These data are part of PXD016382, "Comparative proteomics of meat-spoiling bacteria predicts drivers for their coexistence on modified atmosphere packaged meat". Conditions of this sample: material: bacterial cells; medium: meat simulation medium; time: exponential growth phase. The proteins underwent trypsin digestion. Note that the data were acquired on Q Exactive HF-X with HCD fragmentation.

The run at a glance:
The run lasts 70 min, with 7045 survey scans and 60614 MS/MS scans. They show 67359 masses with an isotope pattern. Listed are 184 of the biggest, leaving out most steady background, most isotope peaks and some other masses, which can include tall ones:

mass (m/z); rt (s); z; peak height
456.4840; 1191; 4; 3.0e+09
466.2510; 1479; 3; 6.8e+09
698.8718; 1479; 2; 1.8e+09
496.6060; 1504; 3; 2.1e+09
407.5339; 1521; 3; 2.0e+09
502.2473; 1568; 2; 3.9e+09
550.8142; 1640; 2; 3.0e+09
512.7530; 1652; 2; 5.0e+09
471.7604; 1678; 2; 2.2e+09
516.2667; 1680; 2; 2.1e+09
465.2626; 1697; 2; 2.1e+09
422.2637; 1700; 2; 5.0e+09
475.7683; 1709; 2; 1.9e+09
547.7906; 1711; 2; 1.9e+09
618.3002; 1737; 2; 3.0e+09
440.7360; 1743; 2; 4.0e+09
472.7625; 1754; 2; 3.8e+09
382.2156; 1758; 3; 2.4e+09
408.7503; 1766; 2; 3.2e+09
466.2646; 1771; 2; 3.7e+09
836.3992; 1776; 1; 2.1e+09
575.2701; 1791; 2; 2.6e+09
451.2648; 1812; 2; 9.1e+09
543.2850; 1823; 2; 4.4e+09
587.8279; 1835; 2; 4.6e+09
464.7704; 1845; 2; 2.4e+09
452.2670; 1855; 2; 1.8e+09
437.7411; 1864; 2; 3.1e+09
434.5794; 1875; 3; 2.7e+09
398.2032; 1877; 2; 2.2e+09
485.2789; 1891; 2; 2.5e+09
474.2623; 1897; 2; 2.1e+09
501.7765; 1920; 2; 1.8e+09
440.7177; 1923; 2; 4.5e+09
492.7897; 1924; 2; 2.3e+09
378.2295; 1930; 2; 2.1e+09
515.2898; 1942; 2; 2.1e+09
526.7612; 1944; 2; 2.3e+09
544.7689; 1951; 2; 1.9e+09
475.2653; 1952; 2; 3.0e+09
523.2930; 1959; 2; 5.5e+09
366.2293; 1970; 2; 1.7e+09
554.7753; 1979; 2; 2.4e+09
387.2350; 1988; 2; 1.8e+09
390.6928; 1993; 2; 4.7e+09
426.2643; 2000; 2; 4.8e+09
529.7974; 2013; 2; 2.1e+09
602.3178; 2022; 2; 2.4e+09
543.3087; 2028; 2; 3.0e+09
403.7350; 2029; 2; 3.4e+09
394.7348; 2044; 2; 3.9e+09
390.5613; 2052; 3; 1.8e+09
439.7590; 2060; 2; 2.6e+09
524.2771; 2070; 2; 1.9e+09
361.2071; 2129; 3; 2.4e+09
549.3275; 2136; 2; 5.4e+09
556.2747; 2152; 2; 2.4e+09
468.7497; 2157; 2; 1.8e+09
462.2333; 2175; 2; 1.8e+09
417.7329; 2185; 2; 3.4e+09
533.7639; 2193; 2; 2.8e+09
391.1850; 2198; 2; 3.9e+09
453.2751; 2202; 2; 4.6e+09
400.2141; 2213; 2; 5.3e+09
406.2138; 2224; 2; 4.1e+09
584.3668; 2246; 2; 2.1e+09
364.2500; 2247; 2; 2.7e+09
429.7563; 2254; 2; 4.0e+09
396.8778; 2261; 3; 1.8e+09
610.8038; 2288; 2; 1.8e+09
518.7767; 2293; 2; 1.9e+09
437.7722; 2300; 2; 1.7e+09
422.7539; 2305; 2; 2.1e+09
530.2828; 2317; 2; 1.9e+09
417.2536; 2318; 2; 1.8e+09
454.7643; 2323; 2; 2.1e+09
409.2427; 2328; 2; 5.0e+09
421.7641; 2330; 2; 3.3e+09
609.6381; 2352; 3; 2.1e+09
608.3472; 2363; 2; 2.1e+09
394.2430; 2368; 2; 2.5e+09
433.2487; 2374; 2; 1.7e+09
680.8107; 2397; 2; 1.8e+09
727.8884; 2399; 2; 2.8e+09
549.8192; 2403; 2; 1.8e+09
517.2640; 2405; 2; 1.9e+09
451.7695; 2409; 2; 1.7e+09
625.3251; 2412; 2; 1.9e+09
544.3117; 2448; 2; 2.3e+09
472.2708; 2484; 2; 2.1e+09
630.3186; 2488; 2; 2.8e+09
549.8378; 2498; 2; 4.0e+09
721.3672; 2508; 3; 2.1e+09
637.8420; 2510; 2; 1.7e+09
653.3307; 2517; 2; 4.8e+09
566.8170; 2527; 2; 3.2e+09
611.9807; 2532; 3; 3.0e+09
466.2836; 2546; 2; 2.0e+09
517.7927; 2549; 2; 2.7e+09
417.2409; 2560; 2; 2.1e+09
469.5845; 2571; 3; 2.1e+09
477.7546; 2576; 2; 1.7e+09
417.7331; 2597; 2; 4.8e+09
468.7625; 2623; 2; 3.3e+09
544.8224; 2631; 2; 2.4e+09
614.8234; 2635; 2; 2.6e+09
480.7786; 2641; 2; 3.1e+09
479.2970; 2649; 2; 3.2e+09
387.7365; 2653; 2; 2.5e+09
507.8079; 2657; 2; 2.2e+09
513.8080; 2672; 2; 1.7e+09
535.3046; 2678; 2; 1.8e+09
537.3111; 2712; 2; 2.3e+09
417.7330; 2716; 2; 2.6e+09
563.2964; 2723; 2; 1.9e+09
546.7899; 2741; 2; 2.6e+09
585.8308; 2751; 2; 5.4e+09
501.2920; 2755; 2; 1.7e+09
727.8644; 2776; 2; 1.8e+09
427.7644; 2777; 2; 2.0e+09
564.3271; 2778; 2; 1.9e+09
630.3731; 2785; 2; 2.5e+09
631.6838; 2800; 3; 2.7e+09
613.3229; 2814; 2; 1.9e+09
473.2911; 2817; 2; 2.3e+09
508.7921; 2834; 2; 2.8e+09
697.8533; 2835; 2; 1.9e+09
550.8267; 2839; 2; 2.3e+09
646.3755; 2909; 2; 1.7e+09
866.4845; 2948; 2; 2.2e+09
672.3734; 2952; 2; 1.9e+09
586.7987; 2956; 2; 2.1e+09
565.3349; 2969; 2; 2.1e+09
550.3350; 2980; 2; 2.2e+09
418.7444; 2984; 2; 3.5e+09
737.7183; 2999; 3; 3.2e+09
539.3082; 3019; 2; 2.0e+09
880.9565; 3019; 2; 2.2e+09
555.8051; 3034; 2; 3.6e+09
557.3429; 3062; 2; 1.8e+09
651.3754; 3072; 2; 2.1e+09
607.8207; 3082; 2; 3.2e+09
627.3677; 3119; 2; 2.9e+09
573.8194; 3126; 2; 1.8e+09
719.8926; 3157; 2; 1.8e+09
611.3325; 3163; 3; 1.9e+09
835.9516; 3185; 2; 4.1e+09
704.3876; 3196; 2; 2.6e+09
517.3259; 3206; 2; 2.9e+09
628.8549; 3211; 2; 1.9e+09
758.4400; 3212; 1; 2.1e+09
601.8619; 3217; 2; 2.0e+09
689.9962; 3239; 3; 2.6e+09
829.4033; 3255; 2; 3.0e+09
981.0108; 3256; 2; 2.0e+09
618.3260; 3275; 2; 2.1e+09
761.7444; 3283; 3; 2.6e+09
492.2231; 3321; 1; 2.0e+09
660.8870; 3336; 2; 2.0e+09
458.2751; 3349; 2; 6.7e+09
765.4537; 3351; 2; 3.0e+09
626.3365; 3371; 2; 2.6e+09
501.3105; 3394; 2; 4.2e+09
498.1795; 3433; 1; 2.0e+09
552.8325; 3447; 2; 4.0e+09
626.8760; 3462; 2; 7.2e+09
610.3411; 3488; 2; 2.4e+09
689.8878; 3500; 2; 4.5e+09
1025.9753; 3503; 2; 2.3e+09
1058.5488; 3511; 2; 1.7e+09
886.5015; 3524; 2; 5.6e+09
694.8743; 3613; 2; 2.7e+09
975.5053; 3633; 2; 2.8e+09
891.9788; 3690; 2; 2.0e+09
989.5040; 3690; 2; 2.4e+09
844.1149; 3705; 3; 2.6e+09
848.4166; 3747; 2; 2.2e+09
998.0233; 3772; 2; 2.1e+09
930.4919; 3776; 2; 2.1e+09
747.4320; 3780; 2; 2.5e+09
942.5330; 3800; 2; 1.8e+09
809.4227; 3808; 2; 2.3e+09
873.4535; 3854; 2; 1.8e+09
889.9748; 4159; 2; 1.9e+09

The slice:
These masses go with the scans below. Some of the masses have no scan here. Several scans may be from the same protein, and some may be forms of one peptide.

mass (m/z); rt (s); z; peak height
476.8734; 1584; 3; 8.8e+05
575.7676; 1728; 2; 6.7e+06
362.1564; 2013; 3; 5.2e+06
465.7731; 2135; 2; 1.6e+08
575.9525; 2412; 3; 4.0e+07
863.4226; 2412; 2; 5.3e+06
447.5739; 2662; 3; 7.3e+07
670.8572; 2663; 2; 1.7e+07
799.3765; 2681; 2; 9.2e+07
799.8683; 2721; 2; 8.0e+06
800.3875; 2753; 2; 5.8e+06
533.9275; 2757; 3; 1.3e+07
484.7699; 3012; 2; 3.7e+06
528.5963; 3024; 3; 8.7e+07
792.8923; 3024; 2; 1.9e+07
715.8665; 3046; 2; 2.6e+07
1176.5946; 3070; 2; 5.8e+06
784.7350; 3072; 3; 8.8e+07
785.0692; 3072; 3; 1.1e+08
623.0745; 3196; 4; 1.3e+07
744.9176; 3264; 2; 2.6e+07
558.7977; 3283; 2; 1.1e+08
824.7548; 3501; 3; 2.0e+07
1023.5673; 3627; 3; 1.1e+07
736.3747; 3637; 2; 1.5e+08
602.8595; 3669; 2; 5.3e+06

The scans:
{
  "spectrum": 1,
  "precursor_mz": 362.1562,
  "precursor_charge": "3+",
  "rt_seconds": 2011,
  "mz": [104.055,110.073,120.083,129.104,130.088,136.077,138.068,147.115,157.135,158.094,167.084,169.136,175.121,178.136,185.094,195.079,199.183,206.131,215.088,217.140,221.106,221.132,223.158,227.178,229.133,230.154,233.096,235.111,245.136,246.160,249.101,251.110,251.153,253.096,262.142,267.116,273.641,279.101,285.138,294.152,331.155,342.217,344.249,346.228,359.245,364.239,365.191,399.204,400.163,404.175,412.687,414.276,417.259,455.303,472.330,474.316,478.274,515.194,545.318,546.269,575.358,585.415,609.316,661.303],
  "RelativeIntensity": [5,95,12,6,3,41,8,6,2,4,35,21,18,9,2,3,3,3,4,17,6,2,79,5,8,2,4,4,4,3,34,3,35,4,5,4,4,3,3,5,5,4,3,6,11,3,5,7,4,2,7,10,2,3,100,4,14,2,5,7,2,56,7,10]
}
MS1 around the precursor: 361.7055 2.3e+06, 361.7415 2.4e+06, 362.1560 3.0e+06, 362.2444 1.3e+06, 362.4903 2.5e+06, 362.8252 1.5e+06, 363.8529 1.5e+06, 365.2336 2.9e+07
Candidates:
1) EMYDFHDK, 99%
Protein: Histidine--tRNA ligase (hisS, A0ABM9V1G2)
Marked peaks:
* 104.055 = imm M
* 110.073 = imm H
* 120.083 = imm F
* 129.104 = y1-H2O
* 130.088 = y1-NH3
* 136.077 = imm Y
* 147.115 = y1
* 221.106 = y5+++
* 233.096 = a2
* 262.142 = y2
* 273.641 = y4++
* 331.155 = y5++
* 399.204 = y3
* 400.163 = internal DFH
* 404.175 = y6-NH3++
* 412.687 = y6++
* 515.194 = internal DFHD
* 546.269 = y4
* 661.303 = y5

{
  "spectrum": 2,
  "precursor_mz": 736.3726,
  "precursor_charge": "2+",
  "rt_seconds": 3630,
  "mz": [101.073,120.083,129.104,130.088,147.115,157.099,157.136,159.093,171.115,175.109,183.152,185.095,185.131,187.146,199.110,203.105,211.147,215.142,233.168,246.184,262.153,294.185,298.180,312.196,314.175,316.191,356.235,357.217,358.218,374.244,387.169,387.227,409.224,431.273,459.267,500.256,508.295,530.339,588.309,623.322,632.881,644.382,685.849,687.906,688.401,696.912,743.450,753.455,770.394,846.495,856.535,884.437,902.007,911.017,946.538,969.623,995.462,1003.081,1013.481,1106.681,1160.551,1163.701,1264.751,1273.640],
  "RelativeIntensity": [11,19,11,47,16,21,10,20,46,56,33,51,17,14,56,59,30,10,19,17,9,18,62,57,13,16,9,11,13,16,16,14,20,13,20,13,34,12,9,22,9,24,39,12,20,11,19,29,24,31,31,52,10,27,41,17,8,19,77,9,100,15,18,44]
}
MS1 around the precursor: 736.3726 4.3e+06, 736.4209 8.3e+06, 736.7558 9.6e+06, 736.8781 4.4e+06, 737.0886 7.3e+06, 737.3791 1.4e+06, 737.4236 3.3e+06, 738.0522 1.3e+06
Candidates:
1) TPLFENFDVFSR, 99%
Protein: Histidine--tRNA ligase (hisS, A0ABM9V1G2)
Marked peaks:
* 120.083 = imm F
* 171.115 = a2
* 199.110 = b2
* 262.153 = y2
* 294.185 = b3-H2O
* 312.196 = b3
* 358.218 = internal PLF
* 409.224 = y3
* 431.273 = a4
* 459.267 = b4
* 508.295 = y4
* 588.309 = b5
* 623.322 = y5
* 685.849 = y11++
* 770.394 = y6
* 884.437 = y7
* 995.462 = y8-H2O
* 1013.481 = y8
* 1160.551 = y9
* 1273.640 = y10
Probable co-eluting peptide: TTLAEWLQTGHILVNGVQVK, 3+, precursor 736.42. Ions: y1 147.115, b2 203.105, y2 246.184, b3 316.191, y3 374.244, b4 387.227, y5 530.339, y6 644.382, y7 743.450, y8 856.535, y9 969.623, y10 1106.681, y11 1163.701, y12 1264.751

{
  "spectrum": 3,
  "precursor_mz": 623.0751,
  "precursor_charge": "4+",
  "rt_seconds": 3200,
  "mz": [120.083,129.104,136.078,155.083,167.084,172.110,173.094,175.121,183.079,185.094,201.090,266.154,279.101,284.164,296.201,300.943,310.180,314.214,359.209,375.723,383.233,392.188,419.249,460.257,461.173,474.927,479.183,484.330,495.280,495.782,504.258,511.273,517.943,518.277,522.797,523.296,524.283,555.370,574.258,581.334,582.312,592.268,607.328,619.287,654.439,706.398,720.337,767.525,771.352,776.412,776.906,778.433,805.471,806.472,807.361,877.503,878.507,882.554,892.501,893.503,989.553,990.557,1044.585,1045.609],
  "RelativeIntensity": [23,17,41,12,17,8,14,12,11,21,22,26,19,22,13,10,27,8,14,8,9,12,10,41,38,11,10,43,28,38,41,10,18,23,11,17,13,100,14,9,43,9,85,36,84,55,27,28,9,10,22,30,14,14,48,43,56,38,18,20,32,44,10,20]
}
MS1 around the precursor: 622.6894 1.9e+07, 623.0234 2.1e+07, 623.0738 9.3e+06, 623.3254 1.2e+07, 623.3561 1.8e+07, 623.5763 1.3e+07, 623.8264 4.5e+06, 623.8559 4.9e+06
Candidates:
1) QALIDYLKPHFNELSTDSQNR, 90%
Protein: Histidine--tRNA ligase (hisS, A0ABM9V1G2)
Marked peaks:
* 120.083 = imm F
* 136.078 = imm Y
* 172.110 = a2
* 175.121 = y1
* 183.079 = b2-NH3
* 504.258 = y4
* 523.296 = b5-H2O
* 524.283 = b5-NH3
* 581.334 = b10-H2O++
* 619.287 = y5
* 720.337 = y6
* 776.412 = b13-H2O++
* 776.906 = b13-NH3++
* 807.361 = y7

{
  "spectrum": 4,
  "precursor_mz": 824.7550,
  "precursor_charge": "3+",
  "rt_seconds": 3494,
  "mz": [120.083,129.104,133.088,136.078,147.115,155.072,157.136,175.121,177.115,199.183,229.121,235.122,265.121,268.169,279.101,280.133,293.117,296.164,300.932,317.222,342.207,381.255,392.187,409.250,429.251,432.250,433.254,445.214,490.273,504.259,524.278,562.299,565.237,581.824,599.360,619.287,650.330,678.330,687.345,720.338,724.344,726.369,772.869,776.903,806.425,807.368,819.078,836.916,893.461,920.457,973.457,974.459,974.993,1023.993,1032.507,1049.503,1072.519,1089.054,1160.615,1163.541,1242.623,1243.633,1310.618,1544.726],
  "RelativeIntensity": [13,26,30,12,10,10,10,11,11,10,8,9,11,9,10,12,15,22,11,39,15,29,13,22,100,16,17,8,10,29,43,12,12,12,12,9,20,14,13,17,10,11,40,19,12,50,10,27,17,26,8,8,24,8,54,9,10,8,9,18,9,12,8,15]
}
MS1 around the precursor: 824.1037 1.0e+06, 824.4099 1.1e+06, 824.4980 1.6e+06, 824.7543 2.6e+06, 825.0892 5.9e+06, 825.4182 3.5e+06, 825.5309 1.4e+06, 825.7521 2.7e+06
Against scan 3, this peptide measures about 17.03 Da lighter. Shared peaks include scan 3's y1, y4, y5, y6 and y7.
Candidates:
1) (pyro)-QALIDYLKPHFNELSTDSQNR, 99%
Protein: Histidine--tRNA ligase (hisS, A0ABM9V1G2)
Marked peaks:
* 120.083 = imm F
* 136.078 = imm Y
* 175.121 = y1
* 229.121 = internal ID
* 235.122 = internal PH
* 268.169 = a3
* 279.101 = internal DY
* 296.164 = b3
* 342.207 = internal LID
* 381.255 = a4
* 392.187 = internal IDY
* 409.250 = b4
* 504.259 = y4
* 524.278 = b5
* 581.824 = b10++
* 619.287 = y5
* 687.345 = b6
* 720.338 = y6
* 724.344 = y12++
* 726.369 = y18+++
* 772.869 = y13++
* 776.903 = b13++
* 807.368 = y7
* 819.078 = prec-NH3+++
* 836.916 = y14++
* 893.461 = y15++
* 920.457 = y8
* 974.993 = y16++
* 1023.993 = y17-NH3++
* 1032.507 = y17++
* 1049.503 = y9
* 1089.054 = y18++
* 1163.541 = y10
* 1310.618 = y11
* 1544.726 = y13

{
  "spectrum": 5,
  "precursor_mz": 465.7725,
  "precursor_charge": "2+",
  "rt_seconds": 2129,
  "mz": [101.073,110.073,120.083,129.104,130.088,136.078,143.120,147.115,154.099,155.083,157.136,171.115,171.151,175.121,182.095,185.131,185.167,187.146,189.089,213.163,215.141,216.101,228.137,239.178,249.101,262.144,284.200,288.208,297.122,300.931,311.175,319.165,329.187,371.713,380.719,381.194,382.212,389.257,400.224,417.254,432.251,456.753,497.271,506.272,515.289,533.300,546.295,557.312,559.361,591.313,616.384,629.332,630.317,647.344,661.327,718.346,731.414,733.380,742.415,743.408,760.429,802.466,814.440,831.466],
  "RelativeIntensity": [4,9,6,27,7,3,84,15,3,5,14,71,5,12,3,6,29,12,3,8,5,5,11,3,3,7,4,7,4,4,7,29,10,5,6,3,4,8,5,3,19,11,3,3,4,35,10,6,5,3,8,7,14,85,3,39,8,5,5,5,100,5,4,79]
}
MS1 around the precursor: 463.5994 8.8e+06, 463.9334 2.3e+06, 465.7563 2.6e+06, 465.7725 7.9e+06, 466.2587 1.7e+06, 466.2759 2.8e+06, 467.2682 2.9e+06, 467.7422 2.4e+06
Candidates:
1) VAINTLGDK, 99%
Protein: Histidine--tRNA ligase (hisS, A0ABM9V1G2)
Marked peaks:
* 129.104 = y1-H2O
* 130.088 = y1-NH3
* 143.120 = a2
* 147.115 = y1
* 157.136 = internal AI-CO
* 171.115 = b2
* 185.131 = internal AI
* 187.146 = internal TL-CO
* 215.141 = internal TL
* 216.101 = internal NT
* 228.137 = internal IN
* 262.144 = y2
* 284.200 = b3
* 311.175 = internal INT-H2O
* 319.165 = y3
* 329.187 = internal INT
* 371.713 = y7-H2O++
* 380.719 = y7++
* 400.224 = internal AINT
* 432.251 = y4
* 515.289 = y5-H2O
* 533.300 = y5
* 629.332 = y6-H2O
* 630.317 = y6-NH3
* 647.344 = y6
* 742.415 = y7-H2O
* 743.408 = y7-NH3
* 760.429 = y7
* 814.440 = y8-NH3
* 831.466 = y8

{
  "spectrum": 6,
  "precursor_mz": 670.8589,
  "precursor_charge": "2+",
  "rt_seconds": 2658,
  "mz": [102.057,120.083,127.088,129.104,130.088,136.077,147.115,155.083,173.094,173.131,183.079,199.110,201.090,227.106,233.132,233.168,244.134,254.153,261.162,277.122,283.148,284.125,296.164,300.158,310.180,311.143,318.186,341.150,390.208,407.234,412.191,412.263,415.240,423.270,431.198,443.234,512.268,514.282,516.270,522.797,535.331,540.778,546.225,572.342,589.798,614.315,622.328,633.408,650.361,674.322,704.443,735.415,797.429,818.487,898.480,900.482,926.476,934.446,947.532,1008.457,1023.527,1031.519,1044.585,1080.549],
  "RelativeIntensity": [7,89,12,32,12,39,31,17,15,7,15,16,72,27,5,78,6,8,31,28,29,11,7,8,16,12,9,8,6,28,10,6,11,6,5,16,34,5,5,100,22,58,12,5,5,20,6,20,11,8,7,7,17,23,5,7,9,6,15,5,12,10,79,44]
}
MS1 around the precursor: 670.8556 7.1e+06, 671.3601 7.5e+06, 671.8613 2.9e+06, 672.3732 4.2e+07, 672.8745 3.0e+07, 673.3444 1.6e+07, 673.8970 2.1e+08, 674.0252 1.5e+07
Candidates:
1) LFGPEFDKPYK, 99%
Protein: Histidine--tRNA ligase (hisS, A0ABM9V1G2)
Marked peaks:
* 102.057 = imm E
* 120.083 = imm F
* 127.088 = internal GP-CO
* 129.104 = y1-H2O
* 130.088 = y1-NH3
* 136.077 = imm Y
* 147.115 = y1
* 155.083 = internal GP
* 199.110 = internal PE-CO
* 227.106 = internal PE
* 233.168 = a2
* 244.134 = internal DK
* 261.162 = b2
* 277.122 = internal EF
* 310.180 = y2
* 318.186 = b3
* 390.208 = y3-NH3
* 407.234 = y3
* 415.240 = b4
* 431.198 = internal FGPE
* 512.268 = y8++
* 516.270 = b9++
* 535.331 = y4
* 540.778 = y9++
* 614.315 = y10++
* 650.361 = y5
* 797.429 = y6
* 926.476 = y7
* 1023.527 = y8
* 1080.549 = y9

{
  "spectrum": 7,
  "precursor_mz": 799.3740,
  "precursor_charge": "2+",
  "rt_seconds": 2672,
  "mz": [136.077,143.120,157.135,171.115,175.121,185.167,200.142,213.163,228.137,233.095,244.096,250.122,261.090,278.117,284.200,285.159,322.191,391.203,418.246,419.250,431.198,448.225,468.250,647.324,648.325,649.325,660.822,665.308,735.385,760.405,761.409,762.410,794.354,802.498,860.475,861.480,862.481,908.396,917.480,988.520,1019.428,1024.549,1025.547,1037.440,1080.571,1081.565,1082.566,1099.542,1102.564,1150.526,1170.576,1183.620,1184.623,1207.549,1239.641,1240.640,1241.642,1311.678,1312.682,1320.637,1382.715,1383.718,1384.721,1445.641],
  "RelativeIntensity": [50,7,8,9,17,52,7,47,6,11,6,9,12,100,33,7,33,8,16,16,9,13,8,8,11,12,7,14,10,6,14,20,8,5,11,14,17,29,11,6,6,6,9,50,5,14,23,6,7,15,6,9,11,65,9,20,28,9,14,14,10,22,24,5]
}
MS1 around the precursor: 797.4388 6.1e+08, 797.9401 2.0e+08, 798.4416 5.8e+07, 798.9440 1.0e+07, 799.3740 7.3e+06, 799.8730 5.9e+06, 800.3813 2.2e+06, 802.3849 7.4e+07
Candidates:
1) YNIGIENENNDFR, 99%
Protein: Phosphatase PAP2 family protein (C122C_0762, A0A9Q3SYH9)
Marked peaks:
* 136.077 = imm Y
* 143.120 = internal IG-CO
* 171.115 = internal IG
* 175.121 = y1
* 200.142 = internal NI-CO
* 228.137 = internal NI
* 244.096 = internal EN
* 250.122 = a2
* 261.090 = b2-NH3
* 278.117 = b2
* 284.200 = internal IGI
* 285.159 = internal NIG
* 322.191 = y2
* 391.203 = b3
* 431.198 = b4-NH3
* 448.225 = b4
* 660.822 = y11++
* 665.308 = y5
* 794.354 = y6
* 908.396 = y7
* 1019.428 = y8-H2O
* 1037.440 = y8
* 1150.526 = y9
* 1207.549 = y10
* 1320.637 = y11

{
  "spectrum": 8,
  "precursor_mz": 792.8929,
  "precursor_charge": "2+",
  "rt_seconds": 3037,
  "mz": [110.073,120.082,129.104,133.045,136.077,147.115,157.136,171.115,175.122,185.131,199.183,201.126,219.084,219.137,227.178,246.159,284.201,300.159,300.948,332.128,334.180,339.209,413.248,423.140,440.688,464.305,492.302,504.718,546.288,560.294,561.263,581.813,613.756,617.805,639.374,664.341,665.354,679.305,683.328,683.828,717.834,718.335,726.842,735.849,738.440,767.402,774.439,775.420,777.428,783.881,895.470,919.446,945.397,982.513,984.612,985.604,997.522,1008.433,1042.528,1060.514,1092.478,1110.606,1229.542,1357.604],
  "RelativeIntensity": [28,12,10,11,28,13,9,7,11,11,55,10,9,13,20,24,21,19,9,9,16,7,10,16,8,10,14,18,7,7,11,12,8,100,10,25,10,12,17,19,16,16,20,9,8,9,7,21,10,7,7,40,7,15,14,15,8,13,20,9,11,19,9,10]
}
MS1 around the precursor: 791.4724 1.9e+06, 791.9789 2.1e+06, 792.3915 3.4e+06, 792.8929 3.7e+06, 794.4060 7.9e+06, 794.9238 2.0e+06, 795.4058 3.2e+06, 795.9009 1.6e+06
Candidates:
1) LIGAHFVEN(deam)HDMSL at M+1, 55%
Protein: Phosphatase PAP2 family protein (C122C_0762, A0A9Q3SYH9), if the peptide is right
Marked peaks:
* 110.073 = imm H
* 120.082 = imm F
* 171.115 = internal IG
* 199.183 = a2
* 201.126 = y2-H2O
* 219.084 = internal MS
* 219.137 = y2
* 227.178 = b2
* 284.201 = b3
* 464.305 = a5
* 492.302 = b5
* 560.294 = b10++
* 617.805 = b11++
* 639.374 = b6
* 679.305 = y12++
* 683.328 = b12++
* 683.828 = b12++ M+1
* 717.834 = b13-H2O++
* 718.335 = b13-NH3++
* 726.842 = b13++
* 735.849 = y13++
* 738.440 = b7
* 783.881 = prec-NH3++
* 982.513 = b9
* 1092.478 = y9
* 1229.542 = y10
* 1357.604 = y12

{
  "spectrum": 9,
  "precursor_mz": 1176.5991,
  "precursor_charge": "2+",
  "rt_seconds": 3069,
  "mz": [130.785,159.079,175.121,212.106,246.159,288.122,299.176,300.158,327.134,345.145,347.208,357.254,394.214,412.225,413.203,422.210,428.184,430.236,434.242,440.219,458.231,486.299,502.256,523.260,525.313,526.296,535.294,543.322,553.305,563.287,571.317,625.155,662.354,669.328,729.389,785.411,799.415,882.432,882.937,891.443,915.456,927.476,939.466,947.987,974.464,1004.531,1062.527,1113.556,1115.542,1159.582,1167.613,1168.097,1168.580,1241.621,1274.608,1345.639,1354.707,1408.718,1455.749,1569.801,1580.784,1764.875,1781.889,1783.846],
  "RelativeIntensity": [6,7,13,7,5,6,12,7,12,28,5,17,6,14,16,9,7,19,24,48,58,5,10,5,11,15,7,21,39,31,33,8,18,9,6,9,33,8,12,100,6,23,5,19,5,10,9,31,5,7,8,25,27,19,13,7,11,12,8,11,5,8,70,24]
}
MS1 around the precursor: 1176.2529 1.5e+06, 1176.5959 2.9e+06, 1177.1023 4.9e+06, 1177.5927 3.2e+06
Candidates:
1) GTADLLPDNTLQWQHVESTAR, 99%
Protein: Histidine--tRNA ligase (hisS, A0ABM9V1G2)
Marked peaks:
* 159.079 = b2
* 175.121 = y1
* 212.106 = b3-H2O
* 246.159 = y2
* 288.122 = internal TAD
* 300.158 = internal ADL
* 327.134 = b4-H2O
* 345.145 = b4
* 347.208 = y3
* 428.184 = internal PDNT
* 430.236 = a5
* 434.242 = y4
* 440.219 = b5-H2O
* 458.231 = b5
* 543.322 = a6
* 553.305 = b6-H2O
* 563.287 = y5
* 571.317 = b6
* 662.354 = y6
* 669.328 = internal PDNTLQ
* 785.411 = y13++
* 799.415 = y7
* 882.432 = y15-H2O++
* 882.937 = y15-NH3++
* 891.443 = y15++
* 927.476 = y8
* 939.466 = y16-NH3++
* 947.987 = y16++
* 1004.531 = y17++
* 1113.556 = y9
* 1168.097 = prec-NH3++
* 1241.621 = y10
* 1354.707 = y11
* 1455.749 = y12
* 1569.801 = y13
* 1781.889 = y15

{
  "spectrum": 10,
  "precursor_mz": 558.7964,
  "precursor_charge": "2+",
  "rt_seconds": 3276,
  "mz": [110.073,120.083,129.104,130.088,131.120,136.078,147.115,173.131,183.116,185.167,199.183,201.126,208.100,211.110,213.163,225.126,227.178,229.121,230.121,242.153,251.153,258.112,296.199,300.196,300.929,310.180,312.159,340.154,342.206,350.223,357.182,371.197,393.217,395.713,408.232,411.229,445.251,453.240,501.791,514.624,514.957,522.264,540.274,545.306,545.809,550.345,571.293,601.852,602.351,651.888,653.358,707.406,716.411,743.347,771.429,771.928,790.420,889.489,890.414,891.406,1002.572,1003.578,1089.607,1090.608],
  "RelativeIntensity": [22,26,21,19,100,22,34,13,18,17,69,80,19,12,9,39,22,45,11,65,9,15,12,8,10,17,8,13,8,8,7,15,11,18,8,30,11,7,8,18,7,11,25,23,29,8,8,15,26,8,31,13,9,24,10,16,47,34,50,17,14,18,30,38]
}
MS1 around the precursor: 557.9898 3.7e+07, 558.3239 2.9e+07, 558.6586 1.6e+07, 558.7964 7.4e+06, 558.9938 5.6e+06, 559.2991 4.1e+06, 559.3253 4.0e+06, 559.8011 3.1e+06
Candidates:
1) LLFGDYNFK, 99%
Protein: Histidine--tRNA ligase (hisS, A0ABM9V1G2)
Marked peaks:
* 120.083 = imm F
* 129.104 = y1-H2O
* 130.088 = y1-NH3
* 136.078 = imm Y
* 147.115 = y1
* 199.183 = a2
* 227.178 = b2
* 408.232 = y3
* 571.293 = y4
* 743.347 = y6
* 890.414 = y7
Probable co-eluting peptide: LQEVLSLVHLETYK, 3+, precursor 557.99. Ions: b2 242.153, y2 310.180, b3 371.197, y3 411.229, y4 540.274, y5 653.358, y6 790.420, y7 889.489, y8 1002.572, y9 1089.607

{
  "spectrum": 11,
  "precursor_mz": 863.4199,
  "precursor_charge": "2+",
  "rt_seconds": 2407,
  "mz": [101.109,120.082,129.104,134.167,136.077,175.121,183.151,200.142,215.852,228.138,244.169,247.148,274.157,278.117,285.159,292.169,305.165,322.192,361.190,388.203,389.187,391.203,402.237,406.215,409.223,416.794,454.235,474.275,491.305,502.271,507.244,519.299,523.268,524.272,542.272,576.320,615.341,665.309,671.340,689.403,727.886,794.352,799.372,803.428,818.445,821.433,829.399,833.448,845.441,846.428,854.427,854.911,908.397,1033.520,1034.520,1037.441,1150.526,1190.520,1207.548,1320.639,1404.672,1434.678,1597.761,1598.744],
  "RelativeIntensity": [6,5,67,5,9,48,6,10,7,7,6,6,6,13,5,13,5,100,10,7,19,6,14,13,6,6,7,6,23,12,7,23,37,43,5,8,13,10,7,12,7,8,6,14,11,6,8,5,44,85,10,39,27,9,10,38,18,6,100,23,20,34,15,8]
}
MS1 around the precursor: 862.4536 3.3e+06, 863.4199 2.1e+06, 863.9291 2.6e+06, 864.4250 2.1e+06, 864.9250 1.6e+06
Relative to scan 7, this peptide measures about 128.09 Da heavier. Shared peaks include scan 7's y2, y5, y6, y7, y8, y9, y10 and y11. Moved by the same mass: that scan's b2 to 406.215 (b3 here), b3 to 519.299 (b4 here), b4 to 576.320 (b5 here).
Candidates:
1) KYNIGIENENNDFR, 90%
Protein: Phosphatase PAP2 family protein (C122C_0762, A0A9Q3SYH9)
Marked peaks:
* 101.109 = a1
* 120.082 = imm F
* 136.077 = imm Y
* 175.121 = y1
* 200.142 = internal NI-CO
* 228.138 = internal NI
* 274.157 = b2-H2O
* 278.117 = internal YN
* 285.159 = internal NIG
* 292.169 = b2
* 305.165 = y2-NH3
* 322.192 = y2
* 388.203 = b3-H2O
* 389.187 = b3-NH3
* 391.203 = internal YNI
* 406.215 = b3
* 491.305 = a4
* 502.271 = b4-NH3
* 519.299 = b4
* 576.320 = b5
* 665.309 = y5
* 689.403 = b6
* 794.352 = y6
* 799.372 = y13++
* 818.445 = b7
* 854.911 = prec-NH3++
* 908.397 = y7
* 1037.441 = y8
* 1150.526 = y9
* 1190.520 = y10-NH3
* 1207.548 = y10
* 1320.639 = y11
* 1434.678 = y12

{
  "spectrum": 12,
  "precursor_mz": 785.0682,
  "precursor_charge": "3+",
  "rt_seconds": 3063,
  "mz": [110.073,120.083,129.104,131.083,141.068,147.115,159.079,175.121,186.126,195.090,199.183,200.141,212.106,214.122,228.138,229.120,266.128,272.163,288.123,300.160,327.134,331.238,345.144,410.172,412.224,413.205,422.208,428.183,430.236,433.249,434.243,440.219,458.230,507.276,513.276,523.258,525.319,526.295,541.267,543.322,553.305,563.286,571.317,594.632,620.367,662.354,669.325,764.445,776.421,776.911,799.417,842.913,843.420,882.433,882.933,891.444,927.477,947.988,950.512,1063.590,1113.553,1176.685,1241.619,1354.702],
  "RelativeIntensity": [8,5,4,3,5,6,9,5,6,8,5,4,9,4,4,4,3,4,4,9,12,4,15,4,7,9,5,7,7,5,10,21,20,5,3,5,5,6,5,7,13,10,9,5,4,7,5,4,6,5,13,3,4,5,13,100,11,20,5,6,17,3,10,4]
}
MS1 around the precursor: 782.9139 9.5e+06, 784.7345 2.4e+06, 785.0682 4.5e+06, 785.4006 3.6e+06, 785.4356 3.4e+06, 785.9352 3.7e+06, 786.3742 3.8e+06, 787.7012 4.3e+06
Candidates:
1) GTADLLPDNTLQWQHVESTAR at M+1, 99%
Protein: Histidine--tRNA ligase (hisS, A0ABM9V1G2)
Marked peaks:
* 110.073 = imm H
* 131.083 = a2
* 141.068 = b2-H2O
* 159.079 = b2
* 175.121 = y1
* 212.106 = b3-H2O
* 229.120 = internal DL
* 266.128 = internal QH
* 288.123 = internal TAD
* 300.160 = internal ADL
* 327.134 = b4-H2O
* 345.144 = b4
* 428.183 = internal PDNT
* 430.236 = a5
* 434.243 = y4
* 440.219 = b5-H2O
* 458.230 = b5
* 541.267 = internal PDNTL
* 543.322 = a6
* 553.305 = b6-H2O
* 563.286 = y5
* 571.317 = b6
* 662.354 = y6
* 669.325 = internal PDNTLQ
* 799.417 = y7
* 842.913 = y14++
* 843.420 = y14++ M+1
* 882.433 = y15-H2O++
* 882.933 = y15-NH3++
* 891.444 = y15++
* 927.477 = y8
* 947.988 = y16++
* 1113.553 = y9
* 1241.619 = y10
* 1354.702 = y11

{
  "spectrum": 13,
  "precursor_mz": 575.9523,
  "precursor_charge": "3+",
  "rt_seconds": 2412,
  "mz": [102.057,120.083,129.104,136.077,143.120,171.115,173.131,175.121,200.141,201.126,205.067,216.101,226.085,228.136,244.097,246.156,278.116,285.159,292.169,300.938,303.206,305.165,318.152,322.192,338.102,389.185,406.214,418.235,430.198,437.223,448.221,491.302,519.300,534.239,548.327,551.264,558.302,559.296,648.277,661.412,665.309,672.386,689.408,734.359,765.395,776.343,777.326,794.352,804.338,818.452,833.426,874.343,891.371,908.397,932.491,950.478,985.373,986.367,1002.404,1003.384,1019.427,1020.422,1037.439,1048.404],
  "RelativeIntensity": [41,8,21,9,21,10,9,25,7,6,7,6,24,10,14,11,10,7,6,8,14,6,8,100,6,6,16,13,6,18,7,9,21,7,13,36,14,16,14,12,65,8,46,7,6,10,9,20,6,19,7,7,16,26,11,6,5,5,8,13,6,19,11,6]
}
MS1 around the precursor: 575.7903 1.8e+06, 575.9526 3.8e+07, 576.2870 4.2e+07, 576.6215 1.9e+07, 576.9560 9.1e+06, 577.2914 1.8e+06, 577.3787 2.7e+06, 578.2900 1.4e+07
The same neutral mass as scan 11, in a different charge state and at about the same time. Shared peaks include scan 11's b6, b7, y1, y2, y5, y6, y7 and y8.
Candidates:
1) KYNIGIENENNDFR, 99%
Protein: Phosphatase PAP2 family protein (C122C_0762, A0A9Q3SYH9)
Marked peaks:
* 102.057 = imm E
* 120.083 = imm F
* 136.077 = imm Y
* 143.120 = internal IG-CO
* 171.115 = internal IG
* 175.121 = y1
* 200.141 = internal NI-CO
* 216.101 = internal EN-CO
* 226.085 = internal EN-H2O
* 228.136 = internal NI
* 244.097 = internal EN
* 278.116 = internal YN
* 285.159 = internal NIG
* 292.169 = b2
* 305.165 = y2-NH3
* 322.192 = y2
* 389.185 = b3-NH3
* 406.214 = b3
* 437.223 = y3
* 448.221 = internal YNIG
* 491.302 = a4
* 519.300 = b4
* 534.239 = y4-NH3
* 551.264 = y4
* 559.296 = b5-NH3
* 648.277 = y5-NH3
* 661.412 = a6
* 665.309 = y5
* 672.386 = b6-NH3
* 689.408 = b6
* 776.343 = y6-H2O
* 777.326 = y6-NH3
* 794.352 = y6
* 818.452 = b7
* 891.371 = y7-NH3
* 908.397 = y7
* 932.491 = b8
* 1019.427 = y8-H2O
* 1020.422 = y8-NH3
* 1037.439 = y8

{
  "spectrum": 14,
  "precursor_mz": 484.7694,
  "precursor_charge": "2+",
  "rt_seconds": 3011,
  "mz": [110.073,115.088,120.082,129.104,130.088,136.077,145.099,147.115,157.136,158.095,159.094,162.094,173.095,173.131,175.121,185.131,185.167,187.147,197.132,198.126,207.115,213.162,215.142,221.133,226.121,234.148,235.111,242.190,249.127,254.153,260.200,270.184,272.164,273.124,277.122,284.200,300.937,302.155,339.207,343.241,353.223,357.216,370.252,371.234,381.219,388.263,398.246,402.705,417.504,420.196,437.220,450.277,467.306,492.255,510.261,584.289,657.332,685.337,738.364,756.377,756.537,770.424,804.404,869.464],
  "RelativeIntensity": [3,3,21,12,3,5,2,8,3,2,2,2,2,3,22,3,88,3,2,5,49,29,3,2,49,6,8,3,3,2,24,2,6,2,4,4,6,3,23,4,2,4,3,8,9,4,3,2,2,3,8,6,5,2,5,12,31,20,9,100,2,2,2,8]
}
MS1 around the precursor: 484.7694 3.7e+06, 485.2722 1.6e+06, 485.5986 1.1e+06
Candidates:
1) VIATFFDR, 99%
Protein: Phosphatase PAP2 family protein (C122C_0762, A0A9Q3SYH9)
Marked peaks:
* 120.082 = imm F
* 145.099 = internal AT-CO
* 157.136 = internal IA-CO
* 158.095 = y1-NH3
* 173.095 = internal AT
* 175.121 = y1
* 185.131 = internal IA
* 185.167 = a2
* 213.162 = b2
* 221.133 = internal TF-CO
* 249.127 = internal TF
* 273.124 = y2-NH3
* 284.200 = b3
* 420.196 = y3-NH3
* 437.220 = y3
* 584.289 = y4
* 685.337 = y5
* 738.364 = y6-H2O
* 756.377 = y6
* 869.464 = y7

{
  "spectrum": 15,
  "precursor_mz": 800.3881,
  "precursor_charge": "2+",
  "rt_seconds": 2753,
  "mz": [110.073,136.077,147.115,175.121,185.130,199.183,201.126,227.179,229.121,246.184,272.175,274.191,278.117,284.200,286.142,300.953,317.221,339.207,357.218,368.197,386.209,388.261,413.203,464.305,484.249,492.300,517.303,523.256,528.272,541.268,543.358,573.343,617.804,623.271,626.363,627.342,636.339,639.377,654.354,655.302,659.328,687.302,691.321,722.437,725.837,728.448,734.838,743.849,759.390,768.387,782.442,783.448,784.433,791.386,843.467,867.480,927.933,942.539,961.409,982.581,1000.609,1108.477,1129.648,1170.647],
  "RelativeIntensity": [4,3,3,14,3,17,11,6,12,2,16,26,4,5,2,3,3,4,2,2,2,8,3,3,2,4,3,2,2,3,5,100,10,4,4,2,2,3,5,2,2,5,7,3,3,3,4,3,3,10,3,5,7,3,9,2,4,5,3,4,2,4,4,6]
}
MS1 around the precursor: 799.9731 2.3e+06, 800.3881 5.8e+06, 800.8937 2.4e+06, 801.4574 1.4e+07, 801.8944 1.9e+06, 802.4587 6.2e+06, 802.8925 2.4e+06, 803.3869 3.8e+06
Candidates:
1) LIGAHFVEN(deam)HDM(ox)SL, 90%
Protein: Phosphatase PAP2 family protein (C122C_0762, A0A9Q3SYH9)
Marked peaks:
* 110.073 = imm H
* 199.183 = a2
* 201.126 = y2-H2O
* 227.179 = b2
* 284.200 = b3
* 464.305 = a5
* 492.300 = b5
* 617.804 = b11++
* 623.271 = y10++
* 639.377 = b6
* 655.302 = y12-CH4SO++
* 687.302 = y12++
* 691.321 = b12++
* 725.837 = b13-H2O++
* 734.838 = b13++
* 743.849 = y13++
* 768.387 = prec-CH4SO++
* 791.386 = prec-H2O++
* 867.480 = b8
* 961.409 = y8
* 1108.477 = y9

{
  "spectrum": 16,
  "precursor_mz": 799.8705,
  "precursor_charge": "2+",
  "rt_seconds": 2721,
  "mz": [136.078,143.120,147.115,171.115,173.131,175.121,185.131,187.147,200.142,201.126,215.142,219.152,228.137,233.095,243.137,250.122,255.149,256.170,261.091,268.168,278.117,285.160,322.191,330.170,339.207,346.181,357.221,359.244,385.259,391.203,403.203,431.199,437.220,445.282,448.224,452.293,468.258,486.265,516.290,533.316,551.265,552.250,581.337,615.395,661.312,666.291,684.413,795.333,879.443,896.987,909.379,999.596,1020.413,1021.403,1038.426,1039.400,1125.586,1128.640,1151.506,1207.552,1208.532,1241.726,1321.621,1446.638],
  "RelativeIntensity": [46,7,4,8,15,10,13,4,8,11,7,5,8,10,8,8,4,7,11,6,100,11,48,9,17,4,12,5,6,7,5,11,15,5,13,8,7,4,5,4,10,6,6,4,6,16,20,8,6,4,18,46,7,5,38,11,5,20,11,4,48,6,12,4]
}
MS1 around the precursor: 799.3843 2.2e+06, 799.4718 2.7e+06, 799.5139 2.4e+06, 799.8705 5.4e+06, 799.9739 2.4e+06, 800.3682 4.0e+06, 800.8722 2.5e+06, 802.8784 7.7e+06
Against scan 7, the neutral mass is about 0.99 Da heavier. Shared peaks include scan 7's b2, b3, b4, y1 and y2. Shifted by that mass: that scan's y5 to 666.291, y6 to 795.333, y7 to 909.379, y8 to 1038.426, y9 to 1151.506.
Candidates:
1) YNIGIENENN(deam)DFR, 65%
2) YNIGIENEN(deam)NDFR, 30%
Protein: Phosphatase PAP2 family protein (C122C_0762, A0A9Q3SYH9)
Marked peaks for the leading candidate:
* 136.078 = imm Y
* 143.120 = internal IG-CO
* 171.115 = internal IG
* 175.121 = y1
* 200.142 = internal NI-CO
* 215.142 = internal IE-CO
* 228.137 = internal NI
* 243.137 = internal IE
* 250.122 = a2
* 261.091 = b2-NH3
* 278.117 = b2
* 285.160 = internal NIG
* 322.191 = y2
* 391.203 = b3
* 431.199 = b4-NH3
* 437.220 = y3
* 448.224 = b4
* 552.250 = y4
* 661.312 = y11++
* 666.291 = y5
* 795.333 = y6
* 909.379 = y7
* 1020.413 = y8-H2O
* 1021.403 = y8-NH3
* 1038.426 = y8
* 1151.506 = y9
* 1208.532 = y10
* 1321.621 = y11

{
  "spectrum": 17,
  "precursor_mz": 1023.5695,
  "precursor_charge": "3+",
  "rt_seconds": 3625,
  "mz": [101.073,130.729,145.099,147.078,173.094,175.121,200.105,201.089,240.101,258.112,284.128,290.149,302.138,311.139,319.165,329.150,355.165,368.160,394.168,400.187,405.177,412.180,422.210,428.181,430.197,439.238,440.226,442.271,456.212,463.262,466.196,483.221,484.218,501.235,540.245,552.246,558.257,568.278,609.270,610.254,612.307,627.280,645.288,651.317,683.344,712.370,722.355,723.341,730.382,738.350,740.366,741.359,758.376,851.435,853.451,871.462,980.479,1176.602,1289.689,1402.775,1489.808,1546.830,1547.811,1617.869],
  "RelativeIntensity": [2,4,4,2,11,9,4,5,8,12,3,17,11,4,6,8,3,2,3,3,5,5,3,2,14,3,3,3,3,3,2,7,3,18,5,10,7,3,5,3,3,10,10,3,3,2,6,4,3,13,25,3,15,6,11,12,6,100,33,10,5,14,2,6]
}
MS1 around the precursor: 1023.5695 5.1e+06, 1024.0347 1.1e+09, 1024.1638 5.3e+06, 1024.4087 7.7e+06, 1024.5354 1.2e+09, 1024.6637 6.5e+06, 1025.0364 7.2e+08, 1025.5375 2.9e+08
Candidates: unassigned

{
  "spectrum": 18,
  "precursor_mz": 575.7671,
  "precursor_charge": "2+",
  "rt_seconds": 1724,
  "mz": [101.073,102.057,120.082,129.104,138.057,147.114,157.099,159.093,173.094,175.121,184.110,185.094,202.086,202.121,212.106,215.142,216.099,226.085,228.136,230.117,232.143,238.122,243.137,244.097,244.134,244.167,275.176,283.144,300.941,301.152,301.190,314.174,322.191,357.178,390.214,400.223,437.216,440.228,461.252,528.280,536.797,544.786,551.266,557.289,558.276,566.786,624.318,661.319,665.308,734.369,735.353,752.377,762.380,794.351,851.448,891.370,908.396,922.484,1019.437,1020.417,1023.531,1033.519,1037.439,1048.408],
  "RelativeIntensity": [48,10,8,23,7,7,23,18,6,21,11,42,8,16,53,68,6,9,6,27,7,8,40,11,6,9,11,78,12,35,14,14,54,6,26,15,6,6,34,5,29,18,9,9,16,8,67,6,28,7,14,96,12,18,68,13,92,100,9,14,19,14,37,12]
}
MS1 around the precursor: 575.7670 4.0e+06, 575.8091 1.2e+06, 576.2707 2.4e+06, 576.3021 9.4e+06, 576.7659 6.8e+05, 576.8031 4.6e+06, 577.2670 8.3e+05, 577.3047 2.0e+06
Against scan 7, this peptide measures about 447.21 Da lighter. Recurring here: scan 7's y1, y2, y5, y6, y7 and y8.
Candidates:
1) IENENNDFR, 99%
Protein: Phosphatase PAP2 family protein (C122C_0762, A0A9Q3SYH9)
Marked peaks:
* 102.057 = imm E
* 120.082 = imm F
* 175.121 = y1
* 215.142 = a2
* 243.137 = b2
* 322.191 = y2
* 357.178 = b3
* 437.216 = y3
* 551.266 = y4
* 665.308 = y5
* 794.351 = y6
* 891.370 = y7-NH3
* 908.396 = y7
* 1019.437 = y8-H2O
* 1020.417 = y8-NH3
* 1037.439 = y8

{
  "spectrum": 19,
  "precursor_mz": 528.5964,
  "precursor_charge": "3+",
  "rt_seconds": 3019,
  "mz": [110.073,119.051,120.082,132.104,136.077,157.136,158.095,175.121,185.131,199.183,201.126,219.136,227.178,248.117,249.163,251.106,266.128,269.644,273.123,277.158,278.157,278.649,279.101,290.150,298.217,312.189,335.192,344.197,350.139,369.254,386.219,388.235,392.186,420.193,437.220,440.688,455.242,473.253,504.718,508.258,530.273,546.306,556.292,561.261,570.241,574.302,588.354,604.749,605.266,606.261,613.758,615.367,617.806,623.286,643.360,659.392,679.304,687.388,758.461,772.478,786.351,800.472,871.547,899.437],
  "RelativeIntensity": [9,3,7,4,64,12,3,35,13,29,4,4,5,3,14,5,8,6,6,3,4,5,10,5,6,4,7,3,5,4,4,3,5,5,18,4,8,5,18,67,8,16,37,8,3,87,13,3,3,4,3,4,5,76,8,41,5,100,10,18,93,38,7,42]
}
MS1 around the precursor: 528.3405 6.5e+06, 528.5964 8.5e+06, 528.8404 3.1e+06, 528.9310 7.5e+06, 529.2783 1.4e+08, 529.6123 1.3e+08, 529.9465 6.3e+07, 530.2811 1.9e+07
Candidates: no peptide assigned

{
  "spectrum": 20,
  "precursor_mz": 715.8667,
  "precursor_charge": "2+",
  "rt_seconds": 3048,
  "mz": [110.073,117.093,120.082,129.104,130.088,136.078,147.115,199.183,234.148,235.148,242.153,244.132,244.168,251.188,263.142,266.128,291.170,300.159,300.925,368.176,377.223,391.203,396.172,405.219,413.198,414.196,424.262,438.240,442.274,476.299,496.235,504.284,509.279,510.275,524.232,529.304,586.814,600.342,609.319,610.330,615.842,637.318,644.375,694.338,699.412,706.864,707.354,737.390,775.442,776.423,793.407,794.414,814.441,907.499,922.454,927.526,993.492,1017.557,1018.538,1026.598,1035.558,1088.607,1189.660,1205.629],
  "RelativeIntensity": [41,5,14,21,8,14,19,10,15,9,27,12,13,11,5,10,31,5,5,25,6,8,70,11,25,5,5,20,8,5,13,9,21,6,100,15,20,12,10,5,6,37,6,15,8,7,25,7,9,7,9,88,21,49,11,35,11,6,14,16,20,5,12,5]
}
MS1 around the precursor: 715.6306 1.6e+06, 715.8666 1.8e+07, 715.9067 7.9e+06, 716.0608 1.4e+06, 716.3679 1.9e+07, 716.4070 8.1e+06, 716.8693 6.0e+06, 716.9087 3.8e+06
Candidates:
1) (pyro)-QFHQIGVEAFGSK, 99%
Protein: Histidine--tRNA ligase (hisS, A0ABM9V1G2)
Marked peaks:
* 110.073 = imm H
* 120.082 = imm F
* 129.104 = y1-H2O
* 130.088 = y1-NH3
* 147.115 = y1
* 234.148 = y2
* 266.128 = internal HQ
* 291.170 = y3
* 300.159 = internal VEA
* 368.176 = a3
* 396.172 = b3
* 413.198 = internal FHQ
* 438.240 = y4
* 496.235 = a4
* 509.279 = y5
* 524.232 = b4
* 586.814 = y11++
* 609.319 = a5
* 637.318 = b5
* 694.338 = b6
* 706.864 = prec-H2O++
* 707.354 = prec-NH3++
* 737.390 = y7
* 793.407 = b7
* 794.414 = y8
* 907.499 = y9
* 922.454 = b8
* 993.492 = b9
* 1017.557 = y10-H2O
* 1018.538 = y10-NH3
* 1035.558 = y10
Probable co-eluting peptide: GAIYVIDVASPTPK, 2+, precursor 715.90. Ions: b3 242.153, y2 244.168, b4 405.219, y4 442.274, y5 529.304, y6 600.342, y7 699.412, y8 814.441, y9 927.526, y10 1026.598, y11 1189.660

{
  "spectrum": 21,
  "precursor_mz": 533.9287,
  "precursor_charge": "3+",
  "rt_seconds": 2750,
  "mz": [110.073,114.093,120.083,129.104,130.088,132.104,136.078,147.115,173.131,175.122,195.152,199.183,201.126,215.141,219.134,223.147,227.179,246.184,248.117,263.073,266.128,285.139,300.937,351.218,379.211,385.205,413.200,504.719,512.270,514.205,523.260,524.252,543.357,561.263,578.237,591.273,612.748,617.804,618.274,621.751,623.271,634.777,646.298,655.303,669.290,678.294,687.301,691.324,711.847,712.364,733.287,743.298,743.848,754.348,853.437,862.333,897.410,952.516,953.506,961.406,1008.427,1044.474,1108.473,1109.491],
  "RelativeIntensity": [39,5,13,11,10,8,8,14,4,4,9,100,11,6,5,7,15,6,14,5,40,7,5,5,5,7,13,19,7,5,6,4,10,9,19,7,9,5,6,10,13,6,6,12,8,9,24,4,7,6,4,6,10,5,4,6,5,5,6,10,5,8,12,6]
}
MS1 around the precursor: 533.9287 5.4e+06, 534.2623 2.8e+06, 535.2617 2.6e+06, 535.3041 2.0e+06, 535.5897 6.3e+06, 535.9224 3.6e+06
Same neutral mass as scan 15, at another charge and at about the same time. Recurring here: scan 15's b2, b11++, b12++, y8, y9, y10++, y12++ and y13++.
Candidates:
1) LIGAHFVEN(deam)HDM(ox)SL, 98%
Protein: Phosphatase PAP2 family protein (C122C_0762, A0A9Q3SYH9)
Marked peaks:
* 110.073 = imm H
* 114.093 = y1-H2O
* 120.083 = imm F
* 132.104 = y1
* 199.183 = a2
* 201.126 = y2-H2O
* 219.134 = y2
* 227.179 = b2
* 263.073 = internal DM(ox)
* 266.128 = internal GAH
* 285.139 = internal HF
* 379.211 = internal IGAH
* 413.200 = internal GAHF
* 591.273 = y10-CH4SO++
* 617.804 = b11++
* 623.271 = y10++
* 655.303 = y12-CH4SO++
* 669.290 = y6-CH4SO
* 678.294 = y12-H2O++
* 687.301 = y12++
* 691.324 = b12++
* 711.847 = y13-CH4SO++
* 733.287 = y6
* 743.848 = y13++
* 862.333 = y7
* 897.410 = y8-CH4SO
* 961.406 = y8
* 1044.474 = y9-CH4SO
* 1108.473 = y9

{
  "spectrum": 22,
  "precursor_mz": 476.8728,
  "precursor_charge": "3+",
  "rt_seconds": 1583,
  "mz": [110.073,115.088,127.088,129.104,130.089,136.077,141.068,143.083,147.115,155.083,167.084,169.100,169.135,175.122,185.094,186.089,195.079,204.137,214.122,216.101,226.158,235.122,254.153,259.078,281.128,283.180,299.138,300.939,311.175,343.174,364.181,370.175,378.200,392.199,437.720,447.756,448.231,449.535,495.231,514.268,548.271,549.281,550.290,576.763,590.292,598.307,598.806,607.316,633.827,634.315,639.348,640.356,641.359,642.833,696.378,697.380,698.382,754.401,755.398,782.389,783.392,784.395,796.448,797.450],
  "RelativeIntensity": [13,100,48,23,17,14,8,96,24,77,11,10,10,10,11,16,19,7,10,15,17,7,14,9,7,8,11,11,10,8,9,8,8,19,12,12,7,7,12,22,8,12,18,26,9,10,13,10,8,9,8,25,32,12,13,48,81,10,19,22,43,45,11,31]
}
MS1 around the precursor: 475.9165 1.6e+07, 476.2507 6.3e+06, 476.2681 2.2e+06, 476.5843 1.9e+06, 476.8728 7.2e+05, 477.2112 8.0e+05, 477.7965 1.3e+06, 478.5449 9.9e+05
Candidates:
1) EM(ox)YDFHDKGDR, 90%
Protein: Histidine--tRNA ligase (hisS, A0ABM9V1G2)
Marked peaks:
* 110.073 = imm H
* 136.077 = imm Y
* 175.122 = y1
* 259.078 = b2-H2O
* 364.181 = y6++
* 437.720 = y7++
* 495.231 = y8++
* 576.763 = y9++
* 590.292 = y5

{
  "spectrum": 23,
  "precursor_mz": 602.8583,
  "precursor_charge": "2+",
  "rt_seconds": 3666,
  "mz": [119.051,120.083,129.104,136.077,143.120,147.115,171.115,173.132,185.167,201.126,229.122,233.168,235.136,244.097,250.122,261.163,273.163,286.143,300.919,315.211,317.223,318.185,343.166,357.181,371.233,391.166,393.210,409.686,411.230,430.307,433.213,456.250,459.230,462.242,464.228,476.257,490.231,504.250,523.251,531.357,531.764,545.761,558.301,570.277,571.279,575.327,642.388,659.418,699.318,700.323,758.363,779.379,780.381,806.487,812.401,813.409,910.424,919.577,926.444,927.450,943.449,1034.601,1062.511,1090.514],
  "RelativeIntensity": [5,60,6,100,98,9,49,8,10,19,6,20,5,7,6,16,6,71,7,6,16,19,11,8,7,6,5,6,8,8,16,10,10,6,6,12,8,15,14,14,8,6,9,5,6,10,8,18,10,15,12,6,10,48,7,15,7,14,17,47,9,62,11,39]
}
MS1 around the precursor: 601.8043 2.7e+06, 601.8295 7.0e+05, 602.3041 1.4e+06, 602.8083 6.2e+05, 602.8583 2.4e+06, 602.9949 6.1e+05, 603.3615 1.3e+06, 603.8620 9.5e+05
Candidates:
1) AVDLFQTLGLK, 99%
Protein: Histidine--tRNA ligase (hisS, A0ABM9V1G2)
Marked peaks:
* 120.083 = imm F
* 129.104 = y1-H2O
* 143.120 = a2
* 147.115 = y1
* 171.115 = b2
* 201.126 = internal DL-CO
* 229.122 = internal DL
* 233.168 = internal LF-CO
* 261.163 = internal LF
* 286.143 = b3
* 317.223 = y3
* 430.307 = y4
* 504.250 = internal DLFQ
* 531.357 = y5
* 642.388 = y6-NH3
* 659.418 = y6
* 806.487 = y7
* 919.577 = y8
* 1034.601 = y9

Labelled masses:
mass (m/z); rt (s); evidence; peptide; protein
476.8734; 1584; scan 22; EM(ox)YDFHDKGDR; hisS
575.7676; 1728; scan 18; IENENNDFR; Phosphatase PAP2 family protein (A0A9Q3SYH9)
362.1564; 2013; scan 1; EMYDFHDK; hisS
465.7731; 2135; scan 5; VAINTLGDK; hisS
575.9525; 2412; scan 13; KYNIGIENENNDFR; Phosphatase PAP2 family protein (A0A9Q3SYH9)
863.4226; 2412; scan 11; KYNIGIENENNDFR; Phosphatase PAP2 family protein (A0A9Q3SYH9)
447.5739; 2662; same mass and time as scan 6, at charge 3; LFGPEFDKPYK; hisS
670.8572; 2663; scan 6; LFGPEFDKPYK; hisS
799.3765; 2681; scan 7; YNIGIENENNDFR; Phosphatase PAP2 family protein (A0A9Q3SYH9)
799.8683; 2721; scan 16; YNIGIENENN(deam)DFR (site uncertain); Phosphatase PAP2 family protein (A0A9Q3SYH9)
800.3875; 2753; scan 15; LIGAHFVEN(deam)HDM(ox)SL; Phosphatase PAP2 family protein (A0A9Q3SYH9)
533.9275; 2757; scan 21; LIGAHFVEN(deam)HDM(ox)SL; Phosphatase PAP2 family protein (A0A9Q3SYH9)
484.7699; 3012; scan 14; VIATFFDR; Phosphatase PAP2 family protein (A0A9Q3SYH9)
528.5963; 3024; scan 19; not assigned; -
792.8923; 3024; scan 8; LIGAHFVEN(deam)HDMSL at M+1 (uncertain); Phosphatase PAP2 family protein (A0A9Q3SYH9), if the peptide is right
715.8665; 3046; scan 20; (pyro)-QFHQIGVEAFGSK; hisS
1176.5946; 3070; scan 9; GTADLLPDNTLQWQHVESTAR; hisS
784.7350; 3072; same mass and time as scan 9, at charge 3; GTADLLPDNTLQWQHVESTAR; hisS
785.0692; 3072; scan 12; GTADLLPDNTLQWQHVESTAR at M+1; hisS
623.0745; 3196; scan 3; QALIDYLKPHFNELSTDSQNR; hisS
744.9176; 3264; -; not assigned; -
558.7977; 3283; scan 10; LLFGDYNFK; hisS
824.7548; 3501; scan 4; (pyro)-QALIDYLKPHFNELSTDSQNR; hisS
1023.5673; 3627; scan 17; not assigned; -
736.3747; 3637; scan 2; TPLFENFDVFSR; hisS
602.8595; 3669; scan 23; AVDLFQTLGLK; hisS

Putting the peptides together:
- Scans 1, 2, 3, 4, 5, 6, 9, 10, 12, 20, 22 and 23: 10 peptides of Histidine--tRNA ligase (hisS, A0ABM9V1G2). These scans cover residues 11-40, 44-55, 67-77, 98-108, 128-140, 152-162, 166-174 and 182-202 of its 432 residues.
- Scans 7, 11, 13, 14, 15, 16, 18 and 21: 5 peptides of Phosphatase PAP2 family protein (C122C_0762, A0A9Q3SYH9). These scans cover residues 12-25, 46-53 and 320-333 of its 333 residues. Scan 8 may belong here too.